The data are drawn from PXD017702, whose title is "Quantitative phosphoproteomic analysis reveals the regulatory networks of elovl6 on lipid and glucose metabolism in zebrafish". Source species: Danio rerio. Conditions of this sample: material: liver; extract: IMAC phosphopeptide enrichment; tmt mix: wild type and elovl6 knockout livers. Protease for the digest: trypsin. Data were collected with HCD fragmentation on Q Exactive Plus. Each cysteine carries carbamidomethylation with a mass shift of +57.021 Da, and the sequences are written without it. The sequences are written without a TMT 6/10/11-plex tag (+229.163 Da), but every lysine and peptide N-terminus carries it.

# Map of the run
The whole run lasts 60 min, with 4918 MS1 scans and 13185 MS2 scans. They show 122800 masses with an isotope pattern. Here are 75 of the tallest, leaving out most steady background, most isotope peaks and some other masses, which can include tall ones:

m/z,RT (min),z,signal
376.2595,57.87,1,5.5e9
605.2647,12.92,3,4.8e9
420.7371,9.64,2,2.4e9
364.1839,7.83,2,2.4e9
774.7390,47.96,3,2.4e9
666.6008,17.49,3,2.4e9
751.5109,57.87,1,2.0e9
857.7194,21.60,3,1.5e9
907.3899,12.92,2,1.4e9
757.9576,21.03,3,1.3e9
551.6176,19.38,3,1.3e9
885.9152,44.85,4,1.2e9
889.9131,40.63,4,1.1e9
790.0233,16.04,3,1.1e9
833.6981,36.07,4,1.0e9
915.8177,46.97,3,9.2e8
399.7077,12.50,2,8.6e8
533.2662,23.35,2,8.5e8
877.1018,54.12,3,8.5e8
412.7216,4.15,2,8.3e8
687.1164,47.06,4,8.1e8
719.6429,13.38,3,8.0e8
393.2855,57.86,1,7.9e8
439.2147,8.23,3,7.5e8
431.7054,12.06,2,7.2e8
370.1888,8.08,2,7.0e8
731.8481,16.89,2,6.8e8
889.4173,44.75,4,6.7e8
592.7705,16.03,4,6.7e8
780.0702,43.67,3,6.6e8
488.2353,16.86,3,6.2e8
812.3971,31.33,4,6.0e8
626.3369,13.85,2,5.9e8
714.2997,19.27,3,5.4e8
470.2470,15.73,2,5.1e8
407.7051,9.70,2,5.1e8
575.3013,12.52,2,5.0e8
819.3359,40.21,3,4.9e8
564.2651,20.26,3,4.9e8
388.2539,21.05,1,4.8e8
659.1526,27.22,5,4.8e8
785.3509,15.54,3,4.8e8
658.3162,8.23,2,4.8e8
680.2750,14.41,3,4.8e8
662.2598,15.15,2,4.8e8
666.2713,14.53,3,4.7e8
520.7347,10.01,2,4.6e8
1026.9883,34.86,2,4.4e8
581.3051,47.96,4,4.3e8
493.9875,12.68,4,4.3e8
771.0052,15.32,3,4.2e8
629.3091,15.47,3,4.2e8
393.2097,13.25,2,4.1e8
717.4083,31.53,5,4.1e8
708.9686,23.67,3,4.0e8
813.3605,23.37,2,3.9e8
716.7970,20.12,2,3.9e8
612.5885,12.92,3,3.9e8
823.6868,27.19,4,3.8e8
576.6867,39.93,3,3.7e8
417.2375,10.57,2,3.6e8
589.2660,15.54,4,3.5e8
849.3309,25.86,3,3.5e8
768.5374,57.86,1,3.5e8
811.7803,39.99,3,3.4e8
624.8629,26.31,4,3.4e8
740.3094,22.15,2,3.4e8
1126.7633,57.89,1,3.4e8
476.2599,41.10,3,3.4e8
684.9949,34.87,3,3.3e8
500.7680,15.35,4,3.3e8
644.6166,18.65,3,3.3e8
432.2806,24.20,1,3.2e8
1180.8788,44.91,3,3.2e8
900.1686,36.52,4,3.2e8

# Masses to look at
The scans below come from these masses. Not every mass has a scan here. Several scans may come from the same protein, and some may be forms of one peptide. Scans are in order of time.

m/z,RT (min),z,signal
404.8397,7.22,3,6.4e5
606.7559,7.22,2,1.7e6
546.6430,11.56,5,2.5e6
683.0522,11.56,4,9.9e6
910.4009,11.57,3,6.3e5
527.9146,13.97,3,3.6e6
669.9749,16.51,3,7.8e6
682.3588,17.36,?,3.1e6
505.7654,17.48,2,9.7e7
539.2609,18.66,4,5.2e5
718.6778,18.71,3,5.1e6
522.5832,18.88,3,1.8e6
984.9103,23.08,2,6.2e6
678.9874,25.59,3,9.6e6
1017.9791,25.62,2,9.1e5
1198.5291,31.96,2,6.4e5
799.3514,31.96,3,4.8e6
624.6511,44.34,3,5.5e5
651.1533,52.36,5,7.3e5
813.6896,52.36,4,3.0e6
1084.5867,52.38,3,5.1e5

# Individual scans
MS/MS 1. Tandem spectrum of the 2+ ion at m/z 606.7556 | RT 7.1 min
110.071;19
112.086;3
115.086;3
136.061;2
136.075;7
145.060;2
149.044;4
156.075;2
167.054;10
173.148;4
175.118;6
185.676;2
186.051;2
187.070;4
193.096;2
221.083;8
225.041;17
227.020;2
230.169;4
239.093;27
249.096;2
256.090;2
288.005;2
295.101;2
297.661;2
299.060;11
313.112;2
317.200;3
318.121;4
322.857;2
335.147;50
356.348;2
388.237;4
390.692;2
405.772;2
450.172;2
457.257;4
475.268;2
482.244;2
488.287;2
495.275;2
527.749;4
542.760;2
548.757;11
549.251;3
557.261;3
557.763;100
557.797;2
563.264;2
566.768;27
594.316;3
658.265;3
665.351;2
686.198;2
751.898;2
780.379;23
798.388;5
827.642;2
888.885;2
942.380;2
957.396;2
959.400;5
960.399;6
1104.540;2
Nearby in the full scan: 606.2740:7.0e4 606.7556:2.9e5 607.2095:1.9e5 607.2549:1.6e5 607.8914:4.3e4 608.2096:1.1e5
Best match: SAS[+79.9663]HADCR
Confidence: 99%
Alternative assignments: none in contention
Source protein: Adiponectin receptor 1a (adipor1a, F1QJJ9)
Peak annotations: 110.071 (imm. H), 112.086 (imm. R-NH3), 175.118 (y1), 187.070 (internal-AD), 230.169 (tag ion), 297.661 (b4-H3PO4^2+), 317.200 (b1), 318.121 (y2-NH3), 335.147 (y2), 388.237 (b2), 390.692 (b6-H3PO4^2+), 450.172 (y3), 457.257 (b3-H3PO4), 557.763 (p-H3PO4^2+), 594.316 (b4-H3PO4), 658.265 (y5), 665.351 (b5-H3PO4), 780.379 (b6-H3PO4)

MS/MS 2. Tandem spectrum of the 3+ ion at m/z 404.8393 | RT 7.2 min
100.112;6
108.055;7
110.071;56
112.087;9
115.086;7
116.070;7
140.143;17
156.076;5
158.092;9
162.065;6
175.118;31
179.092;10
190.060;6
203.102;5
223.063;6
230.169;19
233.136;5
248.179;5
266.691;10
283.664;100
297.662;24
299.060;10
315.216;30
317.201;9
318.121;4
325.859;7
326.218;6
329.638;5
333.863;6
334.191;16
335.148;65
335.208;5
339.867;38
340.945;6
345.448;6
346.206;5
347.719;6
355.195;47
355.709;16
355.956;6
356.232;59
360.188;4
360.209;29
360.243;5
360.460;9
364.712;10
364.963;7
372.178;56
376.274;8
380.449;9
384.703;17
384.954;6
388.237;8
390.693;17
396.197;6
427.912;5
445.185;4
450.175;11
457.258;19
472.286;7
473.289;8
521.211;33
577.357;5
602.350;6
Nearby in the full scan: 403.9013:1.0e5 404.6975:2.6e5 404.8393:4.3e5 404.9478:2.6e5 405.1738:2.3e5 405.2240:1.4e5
Same neutral mass as scan 1, at another charge and at about the same time. Recurring here: scan 1's b1, b2, y1, y2 and y3.
Best match: SAS[+79.9663]HADCR
Confidence: 99%
Alternative assignments: none in contention
Source protein: Adiponectin receptor 1a (adipor1a, F1QJJ9)
Peak annotations: 110.071 (imm. H), 112.087 (imm. R-NH3), 158.092 (y1-NH3), 175.118 (y1), 230.169 (tag ion), 297.662 (b4-H3PO4^2+), 317.201 (b1), 318.121 (y2-NH3), 329.638 (y5^2+), 335.148 (y2), 360.243 (a2), 372.178 (p-H3PO4^3+), 388.237 (b2), 390.693 (b6-H3PO4^2+), 450.175 (y3), 457.258 (b3-H3PO4), 521.211 (y4)

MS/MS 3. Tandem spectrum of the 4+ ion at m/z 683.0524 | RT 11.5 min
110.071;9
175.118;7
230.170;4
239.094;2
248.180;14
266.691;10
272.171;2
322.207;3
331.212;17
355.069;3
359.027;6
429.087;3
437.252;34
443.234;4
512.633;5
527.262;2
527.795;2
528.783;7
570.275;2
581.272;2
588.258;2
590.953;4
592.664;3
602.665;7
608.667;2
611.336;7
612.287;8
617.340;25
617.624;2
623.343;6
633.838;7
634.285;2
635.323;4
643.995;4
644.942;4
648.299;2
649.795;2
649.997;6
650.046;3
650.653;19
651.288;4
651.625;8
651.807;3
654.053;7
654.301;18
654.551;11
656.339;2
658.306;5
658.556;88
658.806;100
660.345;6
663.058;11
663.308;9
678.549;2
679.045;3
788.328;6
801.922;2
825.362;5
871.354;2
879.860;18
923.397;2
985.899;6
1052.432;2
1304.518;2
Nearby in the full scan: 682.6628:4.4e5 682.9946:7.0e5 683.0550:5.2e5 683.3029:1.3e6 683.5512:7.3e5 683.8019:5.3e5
Best match: ESTCSEEHDRDNS[+79.9663]PDEKR
Confidence: 90%
Alternative assignments: none in contention
Source protein: PHD finger protein 3 isoform X1 (phf3, A0AC58H2V9)
Peak annotations: 110.071 (imm. H), 175.118 (y1), 230.170 (tag ion), 266.691 (y2^2+), 322.207 (y3-H2O^2+), 331.212 (y3^2+), 437.252 (y5^2+), 528.783 (y7-H3PO4^2+), 658.556 (p-H3PO4^4+), 658.806 (p-H3PO4^4+ M+1), 678.549 (p-H2O^4+), 788.328 (b11^2+), 879.860 (b13-H3PO4^2+), 923.397 (b6), 985.899 (b15-H3PO4^2+), 1052.432 (b7), 1304.518 (b9)

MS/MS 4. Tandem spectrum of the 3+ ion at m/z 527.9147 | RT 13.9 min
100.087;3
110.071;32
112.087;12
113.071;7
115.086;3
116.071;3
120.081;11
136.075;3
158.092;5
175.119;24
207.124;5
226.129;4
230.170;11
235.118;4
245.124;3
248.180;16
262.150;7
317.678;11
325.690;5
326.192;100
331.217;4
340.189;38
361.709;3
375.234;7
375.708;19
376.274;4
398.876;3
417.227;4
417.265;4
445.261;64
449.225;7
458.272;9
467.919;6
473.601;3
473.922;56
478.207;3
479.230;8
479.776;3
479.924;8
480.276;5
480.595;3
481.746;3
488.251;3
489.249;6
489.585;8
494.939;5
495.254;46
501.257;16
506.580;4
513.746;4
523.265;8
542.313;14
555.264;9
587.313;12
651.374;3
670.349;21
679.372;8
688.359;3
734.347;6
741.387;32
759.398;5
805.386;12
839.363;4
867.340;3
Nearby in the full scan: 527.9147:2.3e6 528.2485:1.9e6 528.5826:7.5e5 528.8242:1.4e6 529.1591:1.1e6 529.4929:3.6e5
Best match: TNPHAM[+15.9949]ET[+79.9663]ISR
Confidence: 99%
Alternative assignments: none in contention
Source protein: phosphoenolpyruvate carboxykinase (GTP) (pck2, Q6P3H6)
Peak annotations: 110.071 (imm. H), 112.087 (imm. R-NH3), 158.092 (y1-NH3), 175.119 (y1), 207.124 (internal-PH-CO), 230.170 (tag ion), 235.118 (internal-PH), 245.124 (y2-NH3), 262.150 (y2), 331.217 (b1), 340.189 (b4^2+), 375.234 (y3), 375.708 (b5^2+), 417.265 (a2), 445.261 (b2), 449.225 (b6^2+), 458.272 (y4-H3PO4), 495.254 (p-H3PO4^3+), 506.580 (p-CH4SO^3+), 513.746 (b7^2+), 542.313 (b3), 555.264 (b8-H3PO4^2+), 587.313 (y5-H3PO4), 651.374 (a4), 679.372 (b4), 734.347 (y6-H3PO4), 805.386 (y7-H3PO4), 839.363 (y7-CH4SO)

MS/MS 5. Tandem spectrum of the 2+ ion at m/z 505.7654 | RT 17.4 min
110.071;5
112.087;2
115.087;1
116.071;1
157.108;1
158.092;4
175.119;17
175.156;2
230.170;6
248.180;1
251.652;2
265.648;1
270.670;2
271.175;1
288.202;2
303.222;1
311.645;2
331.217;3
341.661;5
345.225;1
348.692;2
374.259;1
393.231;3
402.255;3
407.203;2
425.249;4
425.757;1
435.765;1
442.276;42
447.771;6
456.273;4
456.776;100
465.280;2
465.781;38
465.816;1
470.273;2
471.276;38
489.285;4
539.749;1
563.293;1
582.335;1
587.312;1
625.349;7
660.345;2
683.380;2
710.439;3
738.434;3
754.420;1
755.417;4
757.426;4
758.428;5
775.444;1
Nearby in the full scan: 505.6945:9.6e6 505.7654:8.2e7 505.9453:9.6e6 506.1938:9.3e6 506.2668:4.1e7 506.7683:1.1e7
Best match: TAS[+79.9663]PGLR
Confidence: 99%
Alternative assignments: none in contention
Source protein: Eukaryotic translation initiation factor 4 gamma 3 isoform X1 (eif4g3b, A0AC58IL91)
Peak annotations: 112.087 (imm. R-NH3), 157.108 (y1-H2O), 158.092 (y1-NH3), 175.119 (y1), 230.170 (tag ion), 271.175 (y2-NH3), 288.202 (y2), 303.222 (a1), 331.217 (b1), 345.225 (y3), 374.259 (a2), 402.255 (b2), 425.249 (y4-NH3), 442.276 (y4), 456.776 (p-H3PO4^2+), 471.276 (b3-H3PO4), 582.335 (y6-H3PO4), 625.349 (b5-H3PO4), 738.434 (b6-H3PO4)

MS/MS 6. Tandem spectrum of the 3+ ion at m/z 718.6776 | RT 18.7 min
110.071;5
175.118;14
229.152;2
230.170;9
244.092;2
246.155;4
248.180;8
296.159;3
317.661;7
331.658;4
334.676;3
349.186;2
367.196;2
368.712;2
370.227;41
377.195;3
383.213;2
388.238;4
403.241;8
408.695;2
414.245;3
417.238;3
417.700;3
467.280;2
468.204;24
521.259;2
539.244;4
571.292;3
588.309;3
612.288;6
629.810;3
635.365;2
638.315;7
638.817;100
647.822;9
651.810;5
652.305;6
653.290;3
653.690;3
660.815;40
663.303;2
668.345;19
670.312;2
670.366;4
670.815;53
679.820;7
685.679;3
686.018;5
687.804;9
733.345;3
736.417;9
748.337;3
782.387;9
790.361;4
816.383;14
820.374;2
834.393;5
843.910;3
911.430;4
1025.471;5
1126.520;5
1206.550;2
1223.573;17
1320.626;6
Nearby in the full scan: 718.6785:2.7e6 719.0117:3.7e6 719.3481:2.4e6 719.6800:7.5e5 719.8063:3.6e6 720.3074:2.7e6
Best match: GT[+79.9663]PPATPPTNENPSTHAR
Confidence: 99%
Alternative assignments: none in contention
Source protein: Zcchc8 protein (zcchc8, A4IFX9)
Peak annotations: 110.071 (imm. H), 175.118 (y1), 230.170 (tag ion), 244.092 (internal-NE), 246.155 (y2), 296.159 (internal-TPP), 334.676 (y6^2+), 367.196 (internal-PPAT), 370.227 (b2-H3PO4), 383.213 (y3), 467.280 (b3-H3PO4), 468.204 (b2), 539.244 (internal-PPTNE), 571.292 (y5), 612.288 (y11^2+), 635.365 (b5-H3PO4), 651.810 (y12-H2O^2+), 652.305 (y12-NH3^2+), 653.290 (internal-PPTNEN), 660.815 (y12^2+), 668.345 (y6), 686.018 (p-H3PO4^3+), 733.345 (b5), 736.417 (b6-H3PO4), 782.387 (y7), 816.383 (b6-H2O), 834.393 (b6), 843.910 (y16^2+), 911.430 (y8), 1025.471 (y9), 1126.520 (y10), 1206.550 (y11-NH3), 1223.573 (y11), 1320.626 (y12)

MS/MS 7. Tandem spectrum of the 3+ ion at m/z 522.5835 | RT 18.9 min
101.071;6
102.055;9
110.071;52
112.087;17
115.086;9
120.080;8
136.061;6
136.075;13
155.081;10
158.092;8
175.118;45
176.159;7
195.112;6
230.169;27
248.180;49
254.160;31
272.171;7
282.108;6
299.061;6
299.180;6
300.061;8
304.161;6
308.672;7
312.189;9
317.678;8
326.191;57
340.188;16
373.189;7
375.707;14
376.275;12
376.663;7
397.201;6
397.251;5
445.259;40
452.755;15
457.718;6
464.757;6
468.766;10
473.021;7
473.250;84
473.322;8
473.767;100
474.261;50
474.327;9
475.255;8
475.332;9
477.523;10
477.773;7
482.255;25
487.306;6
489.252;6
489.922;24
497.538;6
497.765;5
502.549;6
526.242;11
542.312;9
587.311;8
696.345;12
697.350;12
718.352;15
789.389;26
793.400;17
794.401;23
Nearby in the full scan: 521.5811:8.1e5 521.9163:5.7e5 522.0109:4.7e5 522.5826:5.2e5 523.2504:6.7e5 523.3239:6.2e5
Compared with scan 4, the neutral mass is about 15.99 Da lighter. Shared peaks include scan 4's b2, b3, b4^2+, b5^2+ and y1.
Best match: TNPHAMETIS[+79.9663]R
Confidence: 60%
Alternative assignments: TNPHAMET[+79.9663]ISR (40%)
Source protein: phosphoenolpyruvate carboxykinase (GTP) (pck2, Q6P3H6)
Peak annotations under the best match: 102.055 (imm. E), 110.071 (imm. H), 112.087 (imm. R-NH3), 158.092 (y1-NH3), 175.118 (y1), 230.169 (tag ion), 340.188 (b4^2+), 375.707 (b5^2+), 445.259 (b2), 489.922 (p-H3PO4^3+), 542.312 (b3), 587.311 (y5-H3PO4), 718.352 (y6-H3PO4), 789.389 (y7-H3PO4)

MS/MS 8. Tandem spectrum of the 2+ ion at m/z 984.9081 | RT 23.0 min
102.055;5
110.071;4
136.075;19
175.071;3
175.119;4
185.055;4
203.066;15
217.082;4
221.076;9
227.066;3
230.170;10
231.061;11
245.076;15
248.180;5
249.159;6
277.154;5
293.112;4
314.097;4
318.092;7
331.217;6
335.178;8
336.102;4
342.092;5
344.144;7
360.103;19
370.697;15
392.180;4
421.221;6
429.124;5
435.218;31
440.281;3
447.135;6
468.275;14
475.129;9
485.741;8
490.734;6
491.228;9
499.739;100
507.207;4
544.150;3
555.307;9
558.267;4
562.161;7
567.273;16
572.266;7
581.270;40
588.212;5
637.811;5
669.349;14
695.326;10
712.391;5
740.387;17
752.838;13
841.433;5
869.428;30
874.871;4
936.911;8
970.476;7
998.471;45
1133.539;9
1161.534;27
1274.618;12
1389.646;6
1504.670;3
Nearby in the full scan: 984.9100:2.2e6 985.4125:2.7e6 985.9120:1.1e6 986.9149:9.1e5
Best match: THSNAEEYLDDEDSD
Confidence: 99%
Alternative assignments: none in contention
Source protein: Osteoclast-stimulating factor 1 (ostf1, Q6TGW5)
Peak annotations: 102.055 (imm. E), 110.071 (imm. H), 136.075 (imm. Y), 203.066 (y2-H2O), 217.082 (internal-DE-CO), 221.076 (y2), 227.066 (internal-DE-H2O), 230.170 (tag ion), 231.061 (internal-DD), 245.076 (internal-DE), 249.159 (internal-YL-CO), 277.154 (internal-YL), 293.112 (internal-EY), 318.092 (y3-H2O), 331.217 (b1), 336.102 (y3), 342.092 (internal-DDE-H2O), 344.144 (internal-LDD), 360.103 (internal-DDE), 392.180 (internal-YLD), 440.281 (a2), 447.135 (y4-H2O), 468.275 (b2), 475.129 (internal-DDED), 490.734 (b7-H2O^2+), 491.228 (b7-NH3^2+), 499.739 (b7^2+), 507.207 (internal-YLDD), 555.307 (b3), 562.161 (y5-H2O), 572.266 (b8-H2O^2+), 581.270 (b8^2+), 637.811 (b9^2+), 669.349 (b4), 695.326 (b10^2+), 712.391 (a5), 740.387 (b5), 752.838 (b11^2+), 841.433 (a6), 869.428 (b6), 874.871 (b13^2+), 970.476 (a7), 998.471 (b7), 1133.539 (a8), 1161.534 (b8), 1274.618 (b9), 1389.646 (b10), 1504.670 (b11)

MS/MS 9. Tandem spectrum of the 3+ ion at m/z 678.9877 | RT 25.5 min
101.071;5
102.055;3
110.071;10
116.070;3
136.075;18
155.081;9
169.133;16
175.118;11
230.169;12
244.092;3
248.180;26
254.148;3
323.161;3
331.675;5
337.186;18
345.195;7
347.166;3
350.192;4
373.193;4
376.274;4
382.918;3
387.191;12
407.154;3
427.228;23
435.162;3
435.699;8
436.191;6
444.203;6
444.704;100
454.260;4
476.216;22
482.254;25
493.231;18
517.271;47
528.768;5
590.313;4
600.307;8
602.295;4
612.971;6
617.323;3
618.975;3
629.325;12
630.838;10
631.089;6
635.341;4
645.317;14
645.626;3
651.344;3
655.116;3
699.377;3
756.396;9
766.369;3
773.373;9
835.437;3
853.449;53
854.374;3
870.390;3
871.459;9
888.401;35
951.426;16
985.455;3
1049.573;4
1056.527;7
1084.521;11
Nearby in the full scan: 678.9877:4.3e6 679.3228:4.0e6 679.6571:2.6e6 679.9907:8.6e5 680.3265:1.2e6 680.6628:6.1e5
Best match: DHYQDPVPGVT[+79.9663]PASSR
Confidence: 99%
Alternative assignments: none in contention
Source protein: Transcription elongation factor SPT6 (supt6h, Q8UVK2)
Peak annotations: 101.071 (imm. Q), 110.071 (imm. H), 136.075 (imm. Y), 155.081 (internal-PG), 175.118 (y1), 230.169 (tag ion), 244.092 (internal-QD), 254.148 (internal-VPG), 323.161 (b3^2+), 345.195 (b1), 350.192 (y7-H3PO4^2+), 387.191 (b4^2+), 407.154 (internal-YQD), 427.228 (y9-H3PO4^2+), 435.162 (internal-PGVT[+79.9663]), 435.699 (b5-H2O^2+), 436.191 (b5-NH3^2+), 444.704 (b5^2+), 454.260 (a2), 476.216 (y9^2+), 482.254 (b2), 493.231 (b6^2+), 517.271 (y5), 600.307 (y6-H3PO4), 617.323 (a3), 645.317 (b3), 699.377 (y7-H3PO4), 756.396 (y8-H3PO4), 773.373 (b4), 853.449 (y9-H3PO4), 854.374 (y8), 870.390 (b5-H2O), 888.401 (b5), 951.426 (y9), 985.455 (b6), 1049.573 (y11-H3PO4), 1056.527 (a7), 1084.521 (b7)

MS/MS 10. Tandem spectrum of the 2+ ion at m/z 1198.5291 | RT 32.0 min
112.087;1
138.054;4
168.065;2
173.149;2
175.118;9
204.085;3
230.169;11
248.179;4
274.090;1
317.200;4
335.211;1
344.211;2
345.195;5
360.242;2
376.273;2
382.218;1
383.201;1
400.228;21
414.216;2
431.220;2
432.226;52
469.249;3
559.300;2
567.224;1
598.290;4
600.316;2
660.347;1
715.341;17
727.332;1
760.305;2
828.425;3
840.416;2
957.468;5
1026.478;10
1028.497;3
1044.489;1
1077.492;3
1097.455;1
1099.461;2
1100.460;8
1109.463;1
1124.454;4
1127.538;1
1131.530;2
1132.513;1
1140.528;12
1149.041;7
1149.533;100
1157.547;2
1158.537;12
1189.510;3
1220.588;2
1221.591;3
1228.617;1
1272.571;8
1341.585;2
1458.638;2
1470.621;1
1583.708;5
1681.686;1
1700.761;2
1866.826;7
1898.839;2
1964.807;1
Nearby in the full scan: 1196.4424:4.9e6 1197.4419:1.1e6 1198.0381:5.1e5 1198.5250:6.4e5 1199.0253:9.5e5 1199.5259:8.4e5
Best match: SDPADLEAEDGELEES[+79.9663]PQR
Confidence: 90%
Alternative assignments: none in contention
Source protein: O-phosphoseryl-tRNA(Sec) selenium transferase (sepsecs, Q803A7)
Peak annotations: 112.087 (imm. R-NH3), 175.118 (y1), 230.169 (tag ion), 317.200 (b1), 382.218 (y3-H2O), 383.201 (y3-NH3), 400.228 (y3), 414.216 (b2-H2O), 432.226 (b2), 469.249 (y4-H3PO4), 567.224 (y4), 598.290 (y5-H3PO4), 600.316 (b4), 715.341 (b5), 727.332 (y6-H3PO4), 828.425 (b6), 840.416 (y7-H3PO4), 957.468 (b7), 1026.478 (y9-H3PO4), 1028.497 (b8), 1124.454 (y9), 1149.533 (p-H3PO4^2+), 1157.547 (b9), 1189.510 (p-H2O^2+), 1272.571 (b10), 1341.585 (y12-H3PO4), 1458.638 (b12), 1470.621 (y13-H3PO4), 1583.708 (y14-H3PO4), 1681.686 (y14), 1700.761 (b14), 1866.826 (y17-H3PO4), 1898.839 (b16-H3PO4), 1964.807 (y17)

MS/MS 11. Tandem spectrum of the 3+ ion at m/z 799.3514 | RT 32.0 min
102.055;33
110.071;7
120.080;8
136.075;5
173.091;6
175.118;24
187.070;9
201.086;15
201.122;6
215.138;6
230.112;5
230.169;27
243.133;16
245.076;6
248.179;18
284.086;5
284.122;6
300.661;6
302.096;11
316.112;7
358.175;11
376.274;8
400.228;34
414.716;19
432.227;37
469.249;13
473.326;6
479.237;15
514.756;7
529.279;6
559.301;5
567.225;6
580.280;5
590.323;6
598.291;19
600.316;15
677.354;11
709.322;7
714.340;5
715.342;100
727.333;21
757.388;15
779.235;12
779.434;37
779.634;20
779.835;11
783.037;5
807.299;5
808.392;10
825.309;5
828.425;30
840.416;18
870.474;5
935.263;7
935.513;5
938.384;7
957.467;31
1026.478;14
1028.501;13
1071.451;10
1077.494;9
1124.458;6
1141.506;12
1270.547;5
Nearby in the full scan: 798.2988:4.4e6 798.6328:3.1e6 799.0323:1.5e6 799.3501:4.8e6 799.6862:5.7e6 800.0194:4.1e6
The same neutral mass as scan 10, at another charge and at about the same time. Recurring here: scan 10's b5, b6, b7, b8, y1, y3, y4 and y9.
Best match: SDPADLEAEDGELEES[+79.9663]PQR
Confidence: 99%
Alternative assignments: none in contention
Source protein: O-phosphoseryl-tRNA(Sec) selenium transferase (sepsecs, Q803A7)
Peak annotations: 102.055 (imm. E), 173.091 (internal-EA-CO), 175.118 (y1), 187.070 (internal-AD), 201.086 (internal-EA), 215.138 (internal-LE-CO), 230.169 (tag ion), 243.133 (internal-LE), 245.076 (internal-ED), 284.086 (internal-EDG-H2O), 284.122 (internal-DPA), 302.096 (internal-EDG), 316.112 (internal-AED), 400.228 (y3), 432.227 (b2), 469.249 (y4-H3PO4), 529.279 (b3), 567.225 (y4), 598.291 (y5-H3PO4), 600.316 (b4), 715.342 (b5), 727.333 (y6-H3PO4), 807.299 (y6-H2O), 825.309 (y6), 828.425 (b6), 840.416 (y7-H3PO4), 938.384 (y7), 957.467 (b7), 1026.478 (y9-H3PO4), 1028.501 (b8), 1124.458 (y9), 1141.506 (y10-H3PO4), 1270.547 (y11-H3PO4)

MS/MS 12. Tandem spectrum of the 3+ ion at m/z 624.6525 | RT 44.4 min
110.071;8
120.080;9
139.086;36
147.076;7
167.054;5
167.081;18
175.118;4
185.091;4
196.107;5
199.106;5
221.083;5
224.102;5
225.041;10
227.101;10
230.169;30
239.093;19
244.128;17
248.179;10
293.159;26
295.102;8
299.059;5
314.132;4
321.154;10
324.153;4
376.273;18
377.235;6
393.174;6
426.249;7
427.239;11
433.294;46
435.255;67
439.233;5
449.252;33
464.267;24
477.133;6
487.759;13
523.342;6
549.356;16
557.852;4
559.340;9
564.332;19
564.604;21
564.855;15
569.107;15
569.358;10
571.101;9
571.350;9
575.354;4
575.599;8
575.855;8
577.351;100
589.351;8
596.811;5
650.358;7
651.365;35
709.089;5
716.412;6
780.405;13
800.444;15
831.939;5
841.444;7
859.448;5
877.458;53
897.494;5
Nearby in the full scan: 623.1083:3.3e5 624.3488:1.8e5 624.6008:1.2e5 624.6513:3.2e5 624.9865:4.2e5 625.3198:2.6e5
Best match: FSLPGS[+79.9663]PPESMGK
Confidence: 99%
Alternative assignments: none in contention
Source protein: Rab GDP dissociation inhibitor (gdi2, Q7ZVL9)
Peak annotations: 120.080 (imm. F), 199.106 (internal-PE-CO), 227.101 (internal-PE), 230.169 (tag ion), 314.132 (internal-PES), 324.153 (internal-PPE), 376.273 (y1), 377.235 (b1), 433.294 (y2), 439.233 (y6^2+), 464.267 (b2), 487.759 (y7^2+), 549.356 (a3), 559.340 (b3-H2O), 564.332 (y3), 577.351 (b3), 651.365 (y4), 780.405 (y5), 800.444 (b6-H3PO4), 859.448 (y6-H2O), 877.458 (y6), 897.494 (b7-H3PO4)

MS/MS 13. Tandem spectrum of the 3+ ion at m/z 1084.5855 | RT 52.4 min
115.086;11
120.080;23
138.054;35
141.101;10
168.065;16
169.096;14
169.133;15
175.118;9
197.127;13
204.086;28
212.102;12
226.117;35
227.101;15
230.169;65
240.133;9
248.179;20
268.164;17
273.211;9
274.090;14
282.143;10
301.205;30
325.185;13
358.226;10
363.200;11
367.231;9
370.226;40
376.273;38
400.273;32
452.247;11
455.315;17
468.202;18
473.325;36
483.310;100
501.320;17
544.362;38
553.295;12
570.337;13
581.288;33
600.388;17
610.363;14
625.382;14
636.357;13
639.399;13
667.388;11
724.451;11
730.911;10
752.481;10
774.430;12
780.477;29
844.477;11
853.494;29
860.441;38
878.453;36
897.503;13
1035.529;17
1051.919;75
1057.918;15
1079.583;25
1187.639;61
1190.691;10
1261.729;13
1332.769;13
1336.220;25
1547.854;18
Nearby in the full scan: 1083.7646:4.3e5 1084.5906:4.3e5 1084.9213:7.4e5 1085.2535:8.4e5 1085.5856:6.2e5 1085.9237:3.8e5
Best match: AS[+79.9663]IPSLPPSVAEFVSGAAAECKPAK
Confidence: 95%
Alternative assignments: none in contention
Source protein: phosphoenolpyruvate carboxykinase (GTP) (pck2, Q6P3H6)
Peak annotations: 120.080 (imm. F), 141.101 (internal-PA-CO), 169.096 (internal-PA), 230.169 (tag ion), 273.211 (a1), 282.143 (internal-PPS), 301.205 (b1), 370.226 (b2-H3PO4), 376.273 (y1), 452.247 (internal-PPSVA), 455.315 (internal-KP), 468.202 (b2), 483.310 (b3-H3PO4), 544.362 (y3), 553.295 (a3), 581.288 (b3), 667.388 (b5-H3PO4), 730.911 (y10^2+), 774.430 (y11^2+), 780.477 (b6-H3PO4), 860.441 (b6-H2O), 878.453 (b6), 897.503 (y13^2+), 1051.919 (p-H3PO4^3+), 1187.639 (y19^2+), 1190.691 (y6), 1261.729 (y7), 1332.769 (y8), 1336.220 (y22^2+), 1547.854 (y11)

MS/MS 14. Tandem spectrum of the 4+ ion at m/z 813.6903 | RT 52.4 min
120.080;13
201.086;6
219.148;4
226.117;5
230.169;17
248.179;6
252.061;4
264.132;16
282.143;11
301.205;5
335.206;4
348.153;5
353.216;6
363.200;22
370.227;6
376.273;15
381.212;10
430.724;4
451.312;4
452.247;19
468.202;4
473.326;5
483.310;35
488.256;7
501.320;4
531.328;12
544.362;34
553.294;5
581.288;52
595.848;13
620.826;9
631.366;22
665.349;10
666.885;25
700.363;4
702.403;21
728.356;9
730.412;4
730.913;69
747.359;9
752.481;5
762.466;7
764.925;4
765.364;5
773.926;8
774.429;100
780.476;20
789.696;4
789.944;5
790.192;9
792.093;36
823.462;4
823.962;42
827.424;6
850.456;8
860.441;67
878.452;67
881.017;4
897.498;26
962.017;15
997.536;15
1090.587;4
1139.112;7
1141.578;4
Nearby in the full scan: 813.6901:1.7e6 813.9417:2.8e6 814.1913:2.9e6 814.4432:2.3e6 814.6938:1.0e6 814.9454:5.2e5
The same neutral mass as scan 13, at another charge and at about the same time. The peaks in common include that scan's b2, b3, b6, y1, y3, y10^2+, y11^2+ and y13^2+.
Best match: AS[+79.9663]IPSLPPSVAEFVSGAAAECKPAK
Confidence: 99%
Alternative assignments: none in contention
Source protein: phosphoenolpyruvate carboxykinase (GTP) (pck2, Q6P3H6)
Peak annotations: 120.080 (imm. F), 201.086 (internal-AE), 230.169 (tag ion), 264.132 (internal-PPS-H2O), 282.143 (internal-PPS), 301.205 (b1), 348.153 (internal-AEF), 370.227 (b2-H3PO4), 376.273 (y1), 381.212 (internal-PPSV), 451.312 (y4^2+), 452.247 (internal-PPSVA), 468.202 (b2), 483.310 (b3-H3PO4), 531.328 (y5^2+), 544.362 (y3), 553.294 (a3), 581.288 (b3), 595.848 (y6^2+), 631.366 (y7^2+), 666.885 (y8^2+), 702.403 (y9^2+), 730.913 (y10^2+), 747.359 (b5-H2O), 765.364 (b5), 774.429 (y11^2+), 780.476 (b6-H3PO4), 792.093 (y19^3+), 823.962 (y12^2+), 850.456 (a6), 860.441 (b6-H2O), 878.452 (b6), 897.498 (y13^2+), 962.017 (y14^2+), 997.536 (y15^2+), 1090.587 (y17^2+), 1139.112 (y18^2+), 1141.578 (b9-H2O)

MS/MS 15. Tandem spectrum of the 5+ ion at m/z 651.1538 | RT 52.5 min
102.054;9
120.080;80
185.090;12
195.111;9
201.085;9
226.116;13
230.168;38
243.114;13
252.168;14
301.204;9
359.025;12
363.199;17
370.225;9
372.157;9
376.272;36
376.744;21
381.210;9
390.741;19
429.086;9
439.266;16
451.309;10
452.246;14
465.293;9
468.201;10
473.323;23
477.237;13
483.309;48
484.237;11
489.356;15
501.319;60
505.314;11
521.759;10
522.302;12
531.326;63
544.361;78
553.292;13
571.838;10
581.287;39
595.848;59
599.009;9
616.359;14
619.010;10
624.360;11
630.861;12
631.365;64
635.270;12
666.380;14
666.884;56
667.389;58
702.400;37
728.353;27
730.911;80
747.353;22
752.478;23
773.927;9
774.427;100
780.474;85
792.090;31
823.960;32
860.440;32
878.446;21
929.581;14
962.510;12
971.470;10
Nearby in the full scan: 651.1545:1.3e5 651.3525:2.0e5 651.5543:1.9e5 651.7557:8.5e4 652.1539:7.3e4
The same neutral mass as scan 14, at another charge and at about the same time. Recurring here: that scan's y6^2+, y7^2+, y8^2+, y9^2+, y10^2+, y11^2+, y12^2+ and y19^3+.
Best match: AS[+79.9663]IPSLPPSVAEFVSGAAAECKPAK
Confidence: 98%
Alternative assignments: none in contention
Source protein: phosphoenolpyruvate carboxykinase (GTP) (pck2, Q6P3H6)
Peak annotations: 102.054 (imm. E), 120.080 (imm. F), 185.090 (internal-PS), 195.111 (internal-PP), 201.085 (internal-AE), 230.168 (tag ion), 301.204 (b1), 370.225 (b2-H3PO4), 376.272 (y1), 381.210 (internal-PPSV), 451.309 (y4^2+), 452.246 (internal-PPSVA), 468.201 (b2), 483.309 (b3-H3PO4), 484.237 (internal-PSVAE), 531.326 (y5^2+), 544.361 (y3), 553.292 (a3), 581.287 (b3), 595.848 (y6^2+), 631.365 (y7^2+), 666.884 (y8^2+), 667.389 (b5-H3PO4), 702.400 (y9^2+), 730.911 (y10^2+), 747.353 (b5-H2O), 774.427 (y11^2+), 780.474 (b6-H3PO4), 792.090 (y19^3+), 823.960 (y12^2+), 860.440 (b6-H2O), 878.446 (b6)

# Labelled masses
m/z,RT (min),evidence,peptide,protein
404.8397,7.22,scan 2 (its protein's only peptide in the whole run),SAS[+79.9663]HADCR,adipor1a (rests on one peptide)
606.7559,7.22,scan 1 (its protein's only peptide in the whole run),SAS[+79.9663]HADCR,adipor1a (rests on one peptide)
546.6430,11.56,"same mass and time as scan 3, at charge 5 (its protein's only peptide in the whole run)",ESTCSEEHDRDNS[+79.9663]PDEKR,phf3 (rests on one peptide)
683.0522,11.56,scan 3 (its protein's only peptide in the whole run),ESTCSEEHDRDNS[+79.9663]PDEKR,phf3 (rests on one peptide)
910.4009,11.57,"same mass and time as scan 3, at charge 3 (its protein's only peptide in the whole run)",ESTCSEEHDRDNS[+79.9663]PDEKR,phf3 (rests on one peptide)
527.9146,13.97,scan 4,TNPHAM[+15.9949]ET[+79.9663]ISR,pck2
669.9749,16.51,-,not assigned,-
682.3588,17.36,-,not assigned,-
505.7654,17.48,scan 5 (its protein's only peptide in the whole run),TAS[+79.9663]PGLR,eif4g3b (rests on one peptide)
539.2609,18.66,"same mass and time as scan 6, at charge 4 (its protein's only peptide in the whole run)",GT[+79.9663]PPATPPTNENPSTHAR,zcchc8 (rests on one peptide)
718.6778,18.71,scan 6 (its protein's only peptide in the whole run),GT[+79.9663]PPATPPTNENPSTHAR,zcchc8 (rests on one peptide)
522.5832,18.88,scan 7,TNPHAMETIS[+79.9663]R (site uncertain),pck2
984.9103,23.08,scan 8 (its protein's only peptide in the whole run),THSNAEEYLDDEDSD,ostf1 (rests on one peptide)
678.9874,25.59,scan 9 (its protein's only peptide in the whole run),DHYQDPVPGVT[+79.9663]PASSR,supt6h (rests on one peptide)
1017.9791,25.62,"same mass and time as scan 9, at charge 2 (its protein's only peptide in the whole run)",DHYQDPVPGVT[+79.9663]PASSR,supt6h (rests on one peptide)
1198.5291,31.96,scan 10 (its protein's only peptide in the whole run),SDPADLEAEDGELEES[+79.9663]PQR,sepsecs (rests on one peptide)
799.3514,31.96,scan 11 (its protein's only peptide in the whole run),SDPADLEAEDGELEES[+79.9663]PQR,sepsecs (rests on one peptide)
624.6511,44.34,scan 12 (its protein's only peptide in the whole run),FSLPGS[+79.9663]PPESMGK,gdi2 (rests on one peptide)
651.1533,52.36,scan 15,AS[+79.9663]IPSLPPSVAEFVSGAAAECKPAK,pck2
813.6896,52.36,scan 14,AS[+79.9663]IPSLPPSVAEFVSGAAAECKPAK,pck2
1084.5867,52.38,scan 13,AS[+79.9663]IPSLPPSVAEFVSGAAAECKPAK,pck2

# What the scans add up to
- Scans 4, 7, 13, 14 and 15: 2 peptides of phosphoenolpyruvate carboxykinase (GTP) (pck2, Q6P3H6). These scans cover residues 26-50 and 353-363 of its 636 residues.